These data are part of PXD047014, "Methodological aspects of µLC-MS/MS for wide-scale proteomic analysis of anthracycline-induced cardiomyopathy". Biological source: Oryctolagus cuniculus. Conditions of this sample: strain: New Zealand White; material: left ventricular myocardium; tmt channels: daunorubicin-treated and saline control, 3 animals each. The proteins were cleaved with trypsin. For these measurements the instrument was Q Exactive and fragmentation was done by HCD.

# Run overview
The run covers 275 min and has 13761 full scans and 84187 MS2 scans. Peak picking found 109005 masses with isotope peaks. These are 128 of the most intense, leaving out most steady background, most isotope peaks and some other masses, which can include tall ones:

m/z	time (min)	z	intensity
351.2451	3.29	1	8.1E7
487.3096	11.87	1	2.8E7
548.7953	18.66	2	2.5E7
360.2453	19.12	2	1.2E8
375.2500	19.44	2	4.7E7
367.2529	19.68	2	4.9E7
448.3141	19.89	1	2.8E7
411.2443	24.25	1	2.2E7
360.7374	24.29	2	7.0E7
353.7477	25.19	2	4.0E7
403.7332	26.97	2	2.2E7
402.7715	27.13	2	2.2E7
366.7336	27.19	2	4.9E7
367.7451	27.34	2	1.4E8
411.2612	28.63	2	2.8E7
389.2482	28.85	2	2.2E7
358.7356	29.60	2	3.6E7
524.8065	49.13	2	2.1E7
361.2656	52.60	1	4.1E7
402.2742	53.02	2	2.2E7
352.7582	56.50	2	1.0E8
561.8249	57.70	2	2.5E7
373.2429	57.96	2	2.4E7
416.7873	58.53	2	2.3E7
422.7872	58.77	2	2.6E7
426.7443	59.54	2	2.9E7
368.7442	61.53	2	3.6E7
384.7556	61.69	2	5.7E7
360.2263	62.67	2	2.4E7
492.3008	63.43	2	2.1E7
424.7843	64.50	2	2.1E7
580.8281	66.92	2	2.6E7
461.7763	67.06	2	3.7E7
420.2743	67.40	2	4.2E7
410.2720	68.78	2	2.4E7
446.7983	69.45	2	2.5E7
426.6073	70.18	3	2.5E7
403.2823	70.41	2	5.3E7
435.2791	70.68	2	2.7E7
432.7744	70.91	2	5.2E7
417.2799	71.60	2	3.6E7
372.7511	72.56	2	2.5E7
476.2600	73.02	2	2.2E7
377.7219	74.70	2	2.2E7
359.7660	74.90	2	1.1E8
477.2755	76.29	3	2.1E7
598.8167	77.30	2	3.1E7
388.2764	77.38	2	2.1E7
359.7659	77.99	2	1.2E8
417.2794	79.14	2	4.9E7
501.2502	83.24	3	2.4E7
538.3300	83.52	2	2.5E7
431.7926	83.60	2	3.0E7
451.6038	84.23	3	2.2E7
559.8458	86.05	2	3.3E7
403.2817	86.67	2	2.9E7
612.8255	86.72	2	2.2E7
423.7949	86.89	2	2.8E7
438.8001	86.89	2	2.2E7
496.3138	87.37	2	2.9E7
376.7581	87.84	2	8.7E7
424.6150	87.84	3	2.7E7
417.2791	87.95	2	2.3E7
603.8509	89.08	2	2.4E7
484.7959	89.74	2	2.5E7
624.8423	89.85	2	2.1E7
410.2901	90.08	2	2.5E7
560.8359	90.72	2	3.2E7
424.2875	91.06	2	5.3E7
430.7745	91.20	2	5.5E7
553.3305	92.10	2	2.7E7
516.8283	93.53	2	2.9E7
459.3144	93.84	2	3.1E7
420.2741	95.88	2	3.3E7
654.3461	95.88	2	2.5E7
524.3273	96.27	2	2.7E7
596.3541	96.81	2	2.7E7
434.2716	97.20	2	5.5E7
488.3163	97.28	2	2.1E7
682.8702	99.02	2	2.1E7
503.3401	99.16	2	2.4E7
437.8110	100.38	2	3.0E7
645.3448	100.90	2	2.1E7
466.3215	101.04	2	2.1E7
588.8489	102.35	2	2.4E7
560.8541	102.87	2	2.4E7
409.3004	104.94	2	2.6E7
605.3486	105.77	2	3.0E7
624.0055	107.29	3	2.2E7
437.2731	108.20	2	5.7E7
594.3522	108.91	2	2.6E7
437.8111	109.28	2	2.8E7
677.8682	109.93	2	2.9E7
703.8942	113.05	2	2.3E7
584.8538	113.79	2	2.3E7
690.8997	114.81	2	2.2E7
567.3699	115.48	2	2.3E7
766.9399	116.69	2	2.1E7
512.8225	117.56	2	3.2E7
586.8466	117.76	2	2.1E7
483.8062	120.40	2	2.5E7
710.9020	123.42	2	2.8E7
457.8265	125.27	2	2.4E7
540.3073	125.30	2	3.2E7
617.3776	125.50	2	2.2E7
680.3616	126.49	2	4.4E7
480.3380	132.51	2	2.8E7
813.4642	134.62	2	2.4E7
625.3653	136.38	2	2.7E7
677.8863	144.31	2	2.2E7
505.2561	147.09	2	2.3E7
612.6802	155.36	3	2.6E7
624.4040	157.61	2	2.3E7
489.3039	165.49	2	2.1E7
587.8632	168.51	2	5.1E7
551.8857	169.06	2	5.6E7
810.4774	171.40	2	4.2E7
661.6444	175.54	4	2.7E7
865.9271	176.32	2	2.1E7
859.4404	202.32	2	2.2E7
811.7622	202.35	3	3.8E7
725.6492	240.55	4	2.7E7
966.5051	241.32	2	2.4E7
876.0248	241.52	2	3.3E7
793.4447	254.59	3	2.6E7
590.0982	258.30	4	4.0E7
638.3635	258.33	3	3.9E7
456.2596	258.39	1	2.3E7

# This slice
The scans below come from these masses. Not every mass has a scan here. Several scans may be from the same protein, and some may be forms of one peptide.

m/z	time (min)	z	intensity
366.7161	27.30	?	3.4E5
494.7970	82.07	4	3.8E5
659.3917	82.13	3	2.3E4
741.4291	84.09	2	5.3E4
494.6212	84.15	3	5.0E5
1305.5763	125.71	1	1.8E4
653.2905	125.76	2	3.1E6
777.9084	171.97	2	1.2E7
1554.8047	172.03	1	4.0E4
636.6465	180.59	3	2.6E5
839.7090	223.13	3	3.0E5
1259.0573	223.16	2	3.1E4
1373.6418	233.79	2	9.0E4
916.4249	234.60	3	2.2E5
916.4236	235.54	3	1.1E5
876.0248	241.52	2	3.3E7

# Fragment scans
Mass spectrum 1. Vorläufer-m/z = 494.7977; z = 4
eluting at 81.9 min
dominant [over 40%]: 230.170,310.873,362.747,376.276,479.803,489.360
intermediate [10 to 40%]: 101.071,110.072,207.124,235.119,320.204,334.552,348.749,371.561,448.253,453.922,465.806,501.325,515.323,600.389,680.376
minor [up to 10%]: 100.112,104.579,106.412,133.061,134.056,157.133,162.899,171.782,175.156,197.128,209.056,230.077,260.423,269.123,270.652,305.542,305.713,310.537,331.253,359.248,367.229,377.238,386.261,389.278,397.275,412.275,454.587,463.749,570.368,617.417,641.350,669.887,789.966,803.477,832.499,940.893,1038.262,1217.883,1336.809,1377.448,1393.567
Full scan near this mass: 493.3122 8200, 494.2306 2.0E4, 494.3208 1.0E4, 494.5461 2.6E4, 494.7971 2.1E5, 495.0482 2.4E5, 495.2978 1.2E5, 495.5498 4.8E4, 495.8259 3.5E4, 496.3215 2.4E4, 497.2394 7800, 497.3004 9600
Fragment annotation: [(376.276, "y_1"), (489.360, "y_2"), (617.417, "y_3"), (367.229, "b_1"), (362.747, "b_2++"), (479.803, "b_4++"), (320.204, "b_4+++"), (515.323, "b_5++"), (680.376, "b_8++"), (453.922, "b_8+++"), (359.248, "y_1-NH3"), (600.389, "y_3-NH3"), (207.124, "int. PH-CO"), (230.077, "int. ND"), (235.119, "int. PH"), (101.071, "immonium Q"), (110.072, "immonium H"), (230.170, "whole tag")]
Peptide call: (tmt)-HK(tmt)PHATNDQLK(tmt)
Reliability: firm, 99%

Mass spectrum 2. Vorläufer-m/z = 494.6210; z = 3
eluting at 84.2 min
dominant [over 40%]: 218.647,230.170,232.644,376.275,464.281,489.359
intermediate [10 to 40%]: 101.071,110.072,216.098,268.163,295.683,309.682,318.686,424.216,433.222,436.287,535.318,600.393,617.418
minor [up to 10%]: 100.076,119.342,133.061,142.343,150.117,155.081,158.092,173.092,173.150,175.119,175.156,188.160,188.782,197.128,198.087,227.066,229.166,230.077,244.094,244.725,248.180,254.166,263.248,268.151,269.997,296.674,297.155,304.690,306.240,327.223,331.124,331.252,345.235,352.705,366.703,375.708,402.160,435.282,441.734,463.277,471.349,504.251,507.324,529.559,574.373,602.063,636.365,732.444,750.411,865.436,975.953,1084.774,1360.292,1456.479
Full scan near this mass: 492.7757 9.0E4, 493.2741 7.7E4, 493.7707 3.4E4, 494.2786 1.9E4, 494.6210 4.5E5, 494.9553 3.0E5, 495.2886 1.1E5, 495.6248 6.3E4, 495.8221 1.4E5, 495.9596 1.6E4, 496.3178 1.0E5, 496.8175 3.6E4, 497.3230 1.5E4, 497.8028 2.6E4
Relative to scan 1, the neutral mass is about 494.32 Da lighter. Recurring here: scan 1's y_1, y_2 and y_3. Moved by the same mass, divided by the ion's charge: that scan's b_4++ to 232.644 (b_2++ here), b_5++ to 268.163 (b_3++ here), b_8++ to 433.222 (b_6++ here).
Fragment annotation: [(376.275, "y_1"), (489.359, "y_2"), (617.418, "y_3"), (732.444, "y_4"), (327.223, "b_1"), (464.281, "b_2"), (232.644, "b_2++"), (535.318, "b_3"), (268.163, "b_3++"), (636.365, "b_4"), (318.686, "b_4++"), (750.411, "b_5"), (375.708, "b_5++"), (865.436, "b_6"), (433.222, "b_6++"), (471.349, "y_2-H2O"), (600.393, "y_3-NH3"), (309.682, "b_4-H2O++"), (366.703, "b_5-H2O++"), (424.216, "b_6-H2O++"), (436.287, "a_2"), (507.324, "a_3"), (155.081, "int. AT-H2O"), (173.092, "int. AT"), (198.087, "int. TN-H2O"), (216.098, "int. TN"), (230.077, "int. ND"), (244.094, "int. DQ"), (331.124, "int. TND"), (402.160, "int. ATND"), (101.071, "immonium Q"), (110.072, "immonium H"), (230.170, "whole tag")]
Peptide call: (tmt)-PHATNDQLK(tmt)
Reliability: firm, 99%

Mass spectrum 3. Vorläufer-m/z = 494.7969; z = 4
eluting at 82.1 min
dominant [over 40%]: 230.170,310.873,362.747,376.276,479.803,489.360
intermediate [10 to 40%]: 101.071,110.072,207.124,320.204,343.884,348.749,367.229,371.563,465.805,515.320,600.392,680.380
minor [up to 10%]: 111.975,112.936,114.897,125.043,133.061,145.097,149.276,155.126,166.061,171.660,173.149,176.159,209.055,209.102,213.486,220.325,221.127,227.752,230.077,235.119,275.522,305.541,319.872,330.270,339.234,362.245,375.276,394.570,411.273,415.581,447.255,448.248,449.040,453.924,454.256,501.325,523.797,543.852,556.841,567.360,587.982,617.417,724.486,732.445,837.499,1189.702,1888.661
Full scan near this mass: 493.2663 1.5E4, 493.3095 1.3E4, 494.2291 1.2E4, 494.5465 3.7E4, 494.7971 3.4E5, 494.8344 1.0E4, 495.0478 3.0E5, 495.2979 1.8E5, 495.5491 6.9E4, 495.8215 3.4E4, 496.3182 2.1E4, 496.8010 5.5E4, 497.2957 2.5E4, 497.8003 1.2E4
The same precursor as scan 1 and at about the same time. The peaks in common include scan 1's b_4++, b_4+++, b_5++, b_8++, b_8+++, y_1, y_2 and y_3.
Fragment annotation: [(376.276, "y_1"), (489.360, "y_2"), (617.417, "y_3"), (732.445, "y_4"), (367.229, "b_1"), (724.486, "b_2"), (362.747, "b_2++"), (411.273, "b_3++"), (479.803, "b_4++"), (320.204, "b_4+++"), (515.320, "b_5++"), (343.884, "b_5+++"), (415.581, "b_7+++"), (680.380, "b_8++"), (453.924, "b_8+++"), (600.392, "y_3-NH3"), (556.841, "b_6-H2O++"), (339.234, "a_1"), (207.124, "int. PH-CO"), (209.102, "int. HA"), (230.077, "int. ND"), (235.119, "int. PH"), (101.071, "immonium Q"), (110.072, "immonium H"), (230.170, "whole tag"), (454.256, "b_8+++ isotope")]
Peptide call: (tmt)-HK(tmt)PHATNDQLK(tmt)
Reliability: firm, 99%

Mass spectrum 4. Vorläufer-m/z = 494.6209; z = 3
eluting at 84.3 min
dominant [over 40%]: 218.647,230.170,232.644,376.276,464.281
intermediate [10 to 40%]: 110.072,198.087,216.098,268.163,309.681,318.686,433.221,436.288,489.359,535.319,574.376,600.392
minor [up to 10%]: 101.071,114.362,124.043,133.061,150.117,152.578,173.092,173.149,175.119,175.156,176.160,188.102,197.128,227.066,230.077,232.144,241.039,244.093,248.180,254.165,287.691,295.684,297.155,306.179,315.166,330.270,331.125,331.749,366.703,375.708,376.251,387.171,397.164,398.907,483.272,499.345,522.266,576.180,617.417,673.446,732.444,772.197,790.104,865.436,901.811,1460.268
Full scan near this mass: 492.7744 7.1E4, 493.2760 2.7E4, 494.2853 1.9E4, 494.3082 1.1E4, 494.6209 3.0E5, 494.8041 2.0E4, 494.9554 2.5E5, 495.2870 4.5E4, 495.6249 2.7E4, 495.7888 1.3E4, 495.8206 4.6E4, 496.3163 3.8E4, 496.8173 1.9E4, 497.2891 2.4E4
The same precursor as scan 2 and at about the same time. The peaks in common include scan 2's b_4++, b_5++, b_6, b_6++, y_1, y_2, y_3 and y_4.
Fragment annotation: [(376.276, "y_1"), (489.359, "y_2"), (617.417, "y_3"), (732.444, "y_4"), (464.281, "b_2"), (232.644, "b_2++"), (535.319, "b_3"), (268.163, "b_3++"), (318.686, "b_4++"), (375.708, "b_5++"), (865.436, "b_6"), (433.221, "b_6++"), (600.392, "y_3-NH3"), (309.681, "b_4-H2O++"), (366.703, "b_5-H2O++"), (436.288, "a_2"), (173.092, "int. AT"), (188.102, "int. TN-CO"), (198.087, "int. TN-H2O"), (216.098, "int. TN"), (230.077, "int. ND"), (244.093, "int. DQ"), (331.125, "int. TND"), (101.071, "immonium Q"), (110.072, "immonium H"), (230.170, "whole tag")]
Peptide call: (tmt)-PHATNDQLK(tmt)
Reliability: firm, 99%

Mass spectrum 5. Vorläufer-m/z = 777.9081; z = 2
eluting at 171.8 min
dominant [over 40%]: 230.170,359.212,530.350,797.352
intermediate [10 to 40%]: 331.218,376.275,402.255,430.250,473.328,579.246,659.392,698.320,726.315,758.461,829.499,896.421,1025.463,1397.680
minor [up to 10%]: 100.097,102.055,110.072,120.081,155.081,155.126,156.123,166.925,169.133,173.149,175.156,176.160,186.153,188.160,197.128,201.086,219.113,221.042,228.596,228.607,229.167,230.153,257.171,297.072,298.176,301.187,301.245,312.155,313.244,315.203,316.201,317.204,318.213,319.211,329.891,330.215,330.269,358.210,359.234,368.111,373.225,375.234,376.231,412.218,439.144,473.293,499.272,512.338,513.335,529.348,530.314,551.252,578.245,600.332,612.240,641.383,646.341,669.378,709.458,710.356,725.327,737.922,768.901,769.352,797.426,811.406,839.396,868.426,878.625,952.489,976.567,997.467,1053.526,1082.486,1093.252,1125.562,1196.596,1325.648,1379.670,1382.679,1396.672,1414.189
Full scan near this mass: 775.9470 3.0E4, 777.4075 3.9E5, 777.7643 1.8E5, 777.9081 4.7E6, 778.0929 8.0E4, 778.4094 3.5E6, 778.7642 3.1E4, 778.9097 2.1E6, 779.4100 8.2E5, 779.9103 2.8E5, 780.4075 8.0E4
Fragment annotation: [(376.275, "y_1"), (473.328, "y_2"), (530.350, "y_3"), (659.392, "y_4"), (758.461, "y_5"), (829.499, "y_6"), (976.567, "y_7"), (1125.562, "y_8"), (1196.596, "y_9"), (359.212, "b_1"), (430.250, "b_2"), (579.246, "b_3"), (726.315, "b_4"), (797.352, "b_5"), (896.421, "b_6"), (1025.463, "b_7"), (1082.486, "b_8"), (512.338, "y_3-H2O"), (641.383, "y_4-H2O"), (331.218, "a_1"), (402.255, "a_2"), (551.252, "a_3"), (698.320, "a_4"), (769.352, "a_5"), (868.426, "a_6"), (997.467, "a_7"), (768.901, "parent-H2O++"), (155.081, "int. GP"), (219.113, "int. FA"), (221.042, "int. AC(mmts)"), (297.072, "int. C(mmts)F"), (368.111, "int. AC(mmts)F"), (439.144, "int. AC(mmts)FA"), (102.055, "immonium E"), (120.081, "immonium F"), (230.170, "whole tag")]
Peptide call: (tmt)-EAC(mmts)FAVEGPK(tmt)
Reliability: firm, 99%

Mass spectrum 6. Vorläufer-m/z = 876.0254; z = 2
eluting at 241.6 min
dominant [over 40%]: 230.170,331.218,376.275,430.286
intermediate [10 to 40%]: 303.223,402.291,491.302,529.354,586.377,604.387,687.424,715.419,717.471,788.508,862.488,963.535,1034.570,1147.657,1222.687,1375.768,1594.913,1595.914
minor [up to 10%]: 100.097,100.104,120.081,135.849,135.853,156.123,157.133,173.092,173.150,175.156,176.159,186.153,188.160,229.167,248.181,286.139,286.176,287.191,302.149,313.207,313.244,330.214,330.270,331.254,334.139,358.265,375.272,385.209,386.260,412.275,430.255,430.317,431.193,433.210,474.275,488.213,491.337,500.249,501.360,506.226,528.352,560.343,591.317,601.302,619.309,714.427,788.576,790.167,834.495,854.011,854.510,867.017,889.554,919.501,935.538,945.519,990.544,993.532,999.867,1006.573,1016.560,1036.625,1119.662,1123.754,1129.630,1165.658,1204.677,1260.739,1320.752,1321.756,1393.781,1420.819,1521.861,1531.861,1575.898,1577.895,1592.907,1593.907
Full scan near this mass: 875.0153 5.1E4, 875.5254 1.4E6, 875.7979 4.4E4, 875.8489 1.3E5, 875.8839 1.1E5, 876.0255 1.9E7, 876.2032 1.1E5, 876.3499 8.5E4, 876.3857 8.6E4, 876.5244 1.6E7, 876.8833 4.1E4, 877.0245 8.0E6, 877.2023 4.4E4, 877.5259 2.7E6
Fragment annotation: [(376.275, "y_1"), (491.302, "y_2"), (604.387, "y_3"), (717.471, "y_4"), (788.508, "y_5"), (889.554, "y_6"), (1036.625, "y_7"), (1165.658, "y_8"), (1222.687, "y_9"), (1321.756, "y_10"), (1420.819, "y_11"), (331.218, "b_1"), (430.286, "b_2"), (529.354, "b_3"), (586.377, "b_4"), (715.419, "b_5"), (862.488, "b_6"), (963.535, "b_7"), (1034.570, "b_8"), (1147.657, "b_9"), (1260.739, "b_10"), (1375.768, "b_11"), (358.265, "y_1-H2O"), (474.275, "y_2-NH3"), (1204.677, "y_9-H2O"), (412.275, "b_2-H2O"), (945.519, "b_7-H2O"), (1016.560, "b_8-H2O"), (303.223, "a_1"), (402.291, "a_2"), (501.360, "a_3"), (687.424, "a_5"), (834.495, "a_6"), (935.538, "a_7"), (1006.573, "a_8"), (1119.662, "a_9"), (867.017, "parent-H2O++"), (173.092, "int. TA"), (286.139, "int. VGE"), (286.176, "int. TAL"), (334.139, "int. GEF"), (385.209, "int. VVGE"), (433.210, "int. VGEF"), (120.081, "immonium F"), (230.170, "whole tag")]
Peptide call: (tmt)-TVVGEFTALLDK(tmt)
Reliability: firm, 99%

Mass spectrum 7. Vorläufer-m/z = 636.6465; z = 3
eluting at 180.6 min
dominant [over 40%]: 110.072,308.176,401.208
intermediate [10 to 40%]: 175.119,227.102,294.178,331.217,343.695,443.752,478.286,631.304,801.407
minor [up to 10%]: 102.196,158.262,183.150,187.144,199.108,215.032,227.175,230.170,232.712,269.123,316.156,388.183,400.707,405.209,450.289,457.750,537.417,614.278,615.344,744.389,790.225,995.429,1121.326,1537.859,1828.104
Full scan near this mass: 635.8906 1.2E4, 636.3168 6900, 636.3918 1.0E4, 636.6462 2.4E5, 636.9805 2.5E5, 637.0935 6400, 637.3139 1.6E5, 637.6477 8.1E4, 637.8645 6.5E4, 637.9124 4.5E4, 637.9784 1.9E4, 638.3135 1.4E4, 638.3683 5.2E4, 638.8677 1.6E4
Fragment annotation: [(175.119, "y_1"), (405.209, "y_3"), (631.304, "y_5"), (316.156, "y_5++"), (744.389, "y_6"), (331.217, "b_1"), (478.286, "b_2"), (615.344, "b_3"), (308.176, "b_3++"), (343.695, "b_4++"), (801.407, "b_5"), (401.208, "b_5++"), (457.750, "b_6++"), (388.183, "y_3-NH3"), (614.278, "y_5-NH3"), (450.289, "a_2"), (199.108, "int. PE-CO"), (227.102, "int. PE"), (110.072, "immonium H"), (230.170, "whole tag")]
Peptide call: (tmt)-TFHADIC(mmts)TLPETER
Reliability: firm, 99%

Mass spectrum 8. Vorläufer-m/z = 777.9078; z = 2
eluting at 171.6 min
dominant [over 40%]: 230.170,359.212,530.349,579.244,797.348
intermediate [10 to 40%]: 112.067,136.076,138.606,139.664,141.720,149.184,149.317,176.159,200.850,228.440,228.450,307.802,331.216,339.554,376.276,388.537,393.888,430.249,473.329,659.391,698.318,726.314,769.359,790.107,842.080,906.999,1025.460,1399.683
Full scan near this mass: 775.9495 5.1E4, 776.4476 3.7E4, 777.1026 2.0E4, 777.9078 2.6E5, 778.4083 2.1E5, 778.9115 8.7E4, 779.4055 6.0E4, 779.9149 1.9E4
Same precursor as scan 5 and at about the same time. Shared peaks include that scan's b_3, b_4, b_5, b_7, y_1, y_2, y_3 and y_4.
Fragment annotation: [(376.276, "y_1"), (473.329, "y_2"), (530.349, "y_3"), (659.391, "y_4"), (359.212, "b_1"), (430.249, "b_2"), (579.244, "b_3"), (726.314, "b_4"), (797.348, "b_5"), (1025.460, "b_7"), (331.216, "a_1"), (698.318, "a_4"), (769.359, "a_5"), (230.170, "whole tag")]
Peptide call: (tmt)-EAC(mmts)FAVEGPK(tmt)
Reliability: firm, 99%

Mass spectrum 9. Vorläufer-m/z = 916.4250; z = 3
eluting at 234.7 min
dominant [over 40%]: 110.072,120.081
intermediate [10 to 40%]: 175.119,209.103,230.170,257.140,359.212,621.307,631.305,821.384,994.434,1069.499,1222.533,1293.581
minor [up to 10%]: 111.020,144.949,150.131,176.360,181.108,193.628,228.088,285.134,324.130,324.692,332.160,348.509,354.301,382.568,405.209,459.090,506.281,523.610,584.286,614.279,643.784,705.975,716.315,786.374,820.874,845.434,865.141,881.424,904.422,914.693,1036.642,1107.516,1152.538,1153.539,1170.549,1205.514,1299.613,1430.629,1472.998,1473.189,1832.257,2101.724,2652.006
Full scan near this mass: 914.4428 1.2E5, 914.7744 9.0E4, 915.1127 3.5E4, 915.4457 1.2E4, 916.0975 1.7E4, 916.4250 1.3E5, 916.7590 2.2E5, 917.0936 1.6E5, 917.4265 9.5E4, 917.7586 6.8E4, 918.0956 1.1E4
Against scan 7, the neutral mass is about 839.34 Da heavier. The peaks in common include scan 7's y_1, y_3 and y_5. Shifted by that mass, divided by the ion's charge: that scan's b_1 to 1170.549 (b_8 here), b_5++ to 820.874 (b_12++ here).
Fragment annotation: [(175.119, "y_1"), (405.209, "y_3"), (631.305, "y_5"), (845.434, "y_7"), (994.434, "y_8"), (1107.516, "y_9"), (1222.533, "y_10"), (1293.581, "y_11"), (1430.629, "y_12"), (359.212, "b_1"), (506.281, "b_2"), (621.307, "b_3"), (821.384, "b_5"), (1069.499, "b_7"), (1170.549, "b_8"), (820.874, "b_12++"), (614.279, "y_5-NH3"), (1205.514, "y_10-NH3"), (904.422, "b_6-H2O"), (1152.538, "b_8-H2O"), (1299.613, "b_9-H2O"), (181.108, "int. HA-CO"), (209.103, "int. HA"), (257.140, "int. FH-CO"), (285.134, "int. FH"), (324.130, "int. HAD"), (110.072, "immonium H"), (120.081, "immonium F"), (230.170, "whole tag"), (1153.539, "b_8-H2O isotope")]
Peptide call: (tmt)-EFN(deam)AETFTFHADIC(mmts)TLPETER
Reliability: firm, 99%

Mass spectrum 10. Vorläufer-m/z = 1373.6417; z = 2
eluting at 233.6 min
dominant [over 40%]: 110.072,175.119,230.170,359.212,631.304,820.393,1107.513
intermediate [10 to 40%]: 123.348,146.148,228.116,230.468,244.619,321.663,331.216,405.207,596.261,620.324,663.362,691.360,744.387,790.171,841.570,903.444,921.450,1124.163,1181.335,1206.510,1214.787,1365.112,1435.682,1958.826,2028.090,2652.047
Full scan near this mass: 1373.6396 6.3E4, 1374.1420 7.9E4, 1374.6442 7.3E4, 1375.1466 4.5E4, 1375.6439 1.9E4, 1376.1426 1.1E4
Against scan 9, the neutral mass is about 0.98 Da lighter. The peaks in common include that scan's b_1, y_1, y_3, y_5 and y_9. Shifted by that mass: that scan's b_3 to 620.324.
Fragment annotation: [(175.119, "y_1"), (405.207, "y_3"), (631.304, "y_5"), (744.387, "y_6"), (1107.513, "y_9"), (359.212, "b_1"), (620.324, "b_3"), (691.360, "b_4"), (921.450, "b_6"), (903.444, "b_6-H2O"), (1435.682, "b_10-H2O"), (331.216, "a_1"), (663.362, "a_4"), (1365.112, "parent-NH3++"), (110.072, "immonium H"), (230.170, "whole tag")]
Peptide call: (tmt)-EFNAETFTFHADIC(mmts)TLPETER
Reliability: firm, 99%

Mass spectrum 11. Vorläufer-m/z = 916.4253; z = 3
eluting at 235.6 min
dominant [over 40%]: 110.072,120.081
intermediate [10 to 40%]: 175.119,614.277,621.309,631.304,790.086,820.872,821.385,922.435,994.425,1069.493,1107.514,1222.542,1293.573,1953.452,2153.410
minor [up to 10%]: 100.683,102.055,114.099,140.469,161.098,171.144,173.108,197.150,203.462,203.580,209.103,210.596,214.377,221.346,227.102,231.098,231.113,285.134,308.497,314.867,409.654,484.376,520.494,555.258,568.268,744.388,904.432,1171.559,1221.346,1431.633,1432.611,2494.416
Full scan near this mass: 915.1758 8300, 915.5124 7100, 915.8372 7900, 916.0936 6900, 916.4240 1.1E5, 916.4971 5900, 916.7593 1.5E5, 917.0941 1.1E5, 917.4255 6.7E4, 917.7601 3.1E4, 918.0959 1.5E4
Same precursor as scan 9. The peaks in common include scan 9's b_7, b_12++, y_1, y_5, y_8, y_9, y_10 and y_11.
Fragment annotation: [(175.119, "y_1"), (631.304, "y_5"), (744.388, "y_6"), (994.425, "y_8"), (1107.514, "y_9"), (1222.542, "y_10"), (1293.573, "y_11"), (621.309, "b_3"), (821.385, "b_5"), (922.435, "b_6"), (1069.493, "b_7"), (820.872, "b_12++"), (614.277, "y_5-NH3"), (904.432, "b_6-H2O"), (209.103, "int. HA"), (227.102, "int. PE"), (231.098, "int. ET"), (285.134, "int. FH"), (102.055, "immonium E"), (110.072, "immonium H"), (120.081, "immonium F")]
Peptide call: (tmt)-EFN(deam)AETFTFHADIC(mmts)TLPETER
Reliability: good, 95%

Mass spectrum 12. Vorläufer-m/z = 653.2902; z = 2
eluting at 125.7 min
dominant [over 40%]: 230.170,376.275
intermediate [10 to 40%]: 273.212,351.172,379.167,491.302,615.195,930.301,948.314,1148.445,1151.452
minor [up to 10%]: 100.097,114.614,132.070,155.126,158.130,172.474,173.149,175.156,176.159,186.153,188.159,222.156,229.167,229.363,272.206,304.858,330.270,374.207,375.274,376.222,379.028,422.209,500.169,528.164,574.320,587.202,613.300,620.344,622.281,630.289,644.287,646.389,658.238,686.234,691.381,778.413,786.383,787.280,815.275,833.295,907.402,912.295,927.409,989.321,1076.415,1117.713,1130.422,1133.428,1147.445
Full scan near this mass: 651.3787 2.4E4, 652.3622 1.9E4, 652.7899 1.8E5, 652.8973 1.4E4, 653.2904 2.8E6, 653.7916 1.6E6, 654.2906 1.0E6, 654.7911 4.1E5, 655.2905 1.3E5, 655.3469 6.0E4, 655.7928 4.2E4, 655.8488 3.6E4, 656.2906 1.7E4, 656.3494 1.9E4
Fragment annotation: [(376.275, "y_1"), (491.302, "y_2"), (620.344, "y_3"), (691.381, "y_4"), (778.413, "y_5"), (927.409, "y_6"), (379.167, "b_1"), (528.164, "b_2"), (615.195, "b_3"), (686.234, "b_4"), (815.275, "b_5"), (930.301, "b_6"), (912.295, "b_6-H2O"), (351.172, "a_1"), (500.169, "a_2"), (587.202, "a_3"), (658.238, "a_4"), (787.280, "a_5"), (644.287, "parent-H2O++"), (230.170, "whole tag")]
Peptide call: (tmt)-C(mmts)C(mmts)SAEDK(tmt)
Reliability: firm, 99%

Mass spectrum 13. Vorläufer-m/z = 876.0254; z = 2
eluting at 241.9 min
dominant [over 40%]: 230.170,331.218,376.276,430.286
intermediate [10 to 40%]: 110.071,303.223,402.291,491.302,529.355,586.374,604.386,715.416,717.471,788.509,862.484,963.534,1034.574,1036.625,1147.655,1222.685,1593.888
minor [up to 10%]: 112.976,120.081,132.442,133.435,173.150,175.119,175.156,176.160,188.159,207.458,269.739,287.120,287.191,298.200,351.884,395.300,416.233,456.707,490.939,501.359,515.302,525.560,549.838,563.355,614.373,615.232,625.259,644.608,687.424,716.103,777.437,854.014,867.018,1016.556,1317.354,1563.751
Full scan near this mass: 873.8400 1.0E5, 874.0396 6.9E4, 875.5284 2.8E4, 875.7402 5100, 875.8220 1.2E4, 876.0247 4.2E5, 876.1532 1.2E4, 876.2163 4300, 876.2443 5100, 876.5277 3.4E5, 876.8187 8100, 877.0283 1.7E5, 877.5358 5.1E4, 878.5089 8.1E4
The same precursor as scan 6 and at about the same time. Recurring here: that scan's b_9, y_1, y_2, y_3, y_4, y_5, y_7 and y_9.
Fragment annotation: [(376.276, "y_1"), (491.302, "y_2"), (604.386, "y_3"), (717.471, "y_4"), (788.509, "y_5"), (1036.625, "y_7"), (1222.685, "y_9"), (331.218, "b_1"), (430.286, "b_2"), (529.355, "b_3"), (586.374, "b_4"), (715.416, "b_5"), (862.484, "b_6"), (963.534, "b_7"), (1034.574, "b_8"), (1147.655, "b_9"), (1016.556, "b_8-H2O"), (303.223, "a_1"), (402.291, "a_2"), (501.359, "a_3"), (687.424, "a_5"), (867.018, "parent-H2O++"), (120.081, "immonium F"), (230.170, "whole tag")]
Peptide call: (tmt)-TVVGEFTALLDK(tmt)
Reliability: firm, 99%

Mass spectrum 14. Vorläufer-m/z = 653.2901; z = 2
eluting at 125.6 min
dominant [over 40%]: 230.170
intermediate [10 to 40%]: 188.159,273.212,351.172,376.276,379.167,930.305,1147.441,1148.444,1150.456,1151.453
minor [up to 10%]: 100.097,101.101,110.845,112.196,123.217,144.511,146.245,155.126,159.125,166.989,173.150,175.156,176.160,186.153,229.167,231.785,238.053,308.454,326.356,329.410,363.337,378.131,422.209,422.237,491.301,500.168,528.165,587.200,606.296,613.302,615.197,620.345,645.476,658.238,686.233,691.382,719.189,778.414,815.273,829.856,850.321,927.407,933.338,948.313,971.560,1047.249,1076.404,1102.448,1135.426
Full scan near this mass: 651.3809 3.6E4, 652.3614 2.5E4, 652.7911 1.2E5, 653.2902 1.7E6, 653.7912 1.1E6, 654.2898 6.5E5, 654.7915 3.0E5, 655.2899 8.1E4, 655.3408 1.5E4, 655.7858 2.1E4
Same precursor as scan 12 and at about the same time. Shared peaks include scan 12's b_5, b_6, y_1, y_2, y_3, y_4, y_5 and y_6.
Fragment annotation: [(376.276, "y_1"), (491.301, "y_2"), (620.345, "y_3"), (691.382, "y_4"), (778.414, "y_5"), (927.407, "y_6"), (379.167, "b_1"), (528.165, "b_2"), (615.197, "b_3"), (686.233, "b_4"), (815.273, "b_5"), (930.305, "b_6"), (351.172, "a_1"), (500.168, "a_2"), (587.200, "a_3"), (658.238, "a_4"), (230.170, "whole tag")]
Peptide call: (tmt)-C(mmts)C(mmts)SAEDK(tmt)
Reliability: firm, 99%

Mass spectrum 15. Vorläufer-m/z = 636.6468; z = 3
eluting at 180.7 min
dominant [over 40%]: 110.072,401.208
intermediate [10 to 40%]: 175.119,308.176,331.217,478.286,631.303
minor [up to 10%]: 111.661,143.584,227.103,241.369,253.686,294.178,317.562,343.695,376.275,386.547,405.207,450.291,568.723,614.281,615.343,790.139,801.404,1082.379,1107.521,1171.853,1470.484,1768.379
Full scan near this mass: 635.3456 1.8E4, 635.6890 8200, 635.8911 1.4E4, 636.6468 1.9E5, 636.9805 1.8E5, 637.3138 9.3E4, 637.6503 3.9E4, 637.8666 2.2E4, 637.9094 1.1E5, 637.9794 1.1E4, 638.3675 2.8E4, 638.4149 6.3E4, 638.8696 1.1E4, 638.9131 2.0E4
Same precursor as scan 7 and at about the same time. The peaks in common include scan 7's b_3, b_3++, b_4++, b_5, b_5++, y_1, y_3 and y_5.
Fragment annotation: [(175.119, "y_1"), (405.207, "y_3"), (631.303, "y_5"), (1107.521, "y_9"), (331.217, "b_1"), (478.286, "b_2"), (615.343, "b_3"), (308.176, "b_3++"), (343.695, "b_4++"), (801.404, "b_5"), (401.208, "b_5++"), (614.281, "y_5-NH3"), (450.291, "a_2"), (227.103, "int. PE"), (110.072, "immonium H")]
Peptide call: (tmt)-TFHADIC(mmts)TLPETER
Reliability: firm, 99%

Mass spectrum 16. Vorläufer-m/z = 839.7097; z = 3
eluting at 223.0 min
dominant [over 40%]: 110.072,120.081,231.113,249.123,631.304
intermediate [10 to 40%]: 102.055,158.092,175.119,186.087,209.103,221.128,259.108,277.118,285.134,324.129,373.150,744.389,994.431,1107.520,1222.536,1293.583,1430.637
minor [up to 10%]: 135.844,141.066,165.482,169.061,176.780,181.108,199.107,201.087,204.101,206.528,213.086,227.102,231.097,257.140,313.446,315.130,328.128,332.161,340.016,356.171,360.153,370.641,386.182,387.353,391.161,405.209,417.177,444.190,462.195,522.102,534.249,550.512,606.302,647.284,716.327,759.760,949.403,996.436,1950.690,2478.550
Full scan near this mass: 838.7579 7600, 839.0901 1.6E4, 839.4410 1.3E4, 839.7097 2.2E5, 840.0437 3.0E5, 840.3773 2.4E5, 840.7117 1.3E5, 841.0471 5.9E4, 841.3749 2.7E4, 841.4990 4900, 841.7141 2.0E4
Compared with scan 10, this peptide measures about 229.16 Da lighter. Recurring here: that scan's y_1, y_3, y_5, y_6 and y_9. Shifted by that mass: scan 10's b_3 to 391.161, b_4 to 462.195.
Fragment annotation: [(175.119, "y_1"), (405.209, "y_3"), (534.249, "y_4"), (631.304, "y_5"), (744.389, "y_6"), (994.431, "y_8"), (1107.520, "y_9"), (1222.536, "y_10"), (1293.583, "y_11"), (1430.637, "y_12"), (277.118, "b_2"), (391.161, "b_3"), (462.195, "b_4"), (158.092, "y_1-NH3"), (259.108, "b_2-H2O"), (373.150, "b_3-H2O"), (444.190, "b_4-H2O"), (102.055, "a_1"), (249.123, "a_2"), (181.108, "int. HA-CO"), (186.087, "int. NA"), (199.107, "int. PE-CO"), (201.087, "int. AE"), (209.103, "int. HA"), (213.086, "int. ET-H2O"), (227.102, "int. PE"), (231.097, "int. ET"), (257.140, "int. FH-CO"), (285.134, "int. FH"), (315.130, "int. NAE"), (324.129, "int. HAD"), (356.171, "int. FHA"), (386.182, "int. TFH"), (110.072, "immonium H"), (120.081, "immonium F")]
Peptide call: EFNAETFTFHADIC(mmts)TLPETER
Reliability: firm, 99%

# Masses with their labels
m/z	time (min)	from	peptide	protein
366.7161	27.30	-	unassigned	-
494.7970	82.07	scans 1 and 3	(tmt)-HK(tmt)PHATNDQLK(tmt)	ALB
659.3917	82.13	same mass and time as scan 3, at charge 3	(tmt)-HK(tmt)PHATNDQLK(tmt)	ALB
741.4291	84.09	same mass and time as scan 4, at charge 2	(tmt)-PHATNDQLK(tmt)	ALB
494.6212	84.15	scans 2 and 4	(tmt)-PHATNDQLK(tmt)	ALB
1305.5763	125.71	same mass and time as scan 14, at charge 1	(tmt)-C(mmts)C(mmts)SAEDK(tmt)	ALB
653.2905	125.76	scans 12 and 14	(tmt)-C(mmts)C(mmts)SAEDK(tmt)	ALB
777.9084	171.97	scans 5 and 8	(tmt)-EAC(mmts)FAVEGPK(tmt)	ALB
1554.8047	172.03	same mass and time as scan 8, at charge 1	(tmt)-EAC(mmts)FAVEGPK(tmt)	ALB
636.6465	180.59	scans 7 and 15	(tmt)-TFHADIC(mmts)TLPETER	ALB
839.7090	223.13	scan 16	EFNAETFTFHADIC(mmts)TLPETER	ALB
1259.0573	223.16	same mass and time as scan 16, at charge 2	EFNAETFTFHADIC(mmts)TLPETER	ALB
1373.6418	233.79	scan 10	(tmt)-EFNAETFTFHADIC(mmts)TLPETER	ALB
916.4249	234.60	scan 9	(tmt)-EFN(deam)AETFTFHADIC(mmts)TLPETER	ALB
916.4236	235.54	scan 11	(tmt)-EFN(deam)AETFTFHADIC(mmts)TLPETER	ALB
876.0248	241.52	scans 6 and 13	(tmt)-TVVGEFTALLDK(tmt)	ALB

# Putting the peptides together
- Scans 1, 2, 3, 4, 5, 6, 7, 8, 9, 10, 11, 12, 13, 14, 15 and 16: 7 peptides of Albumin (ALB, P49065). These scans cover residues 525-545 and 559-598 of its 608 residues.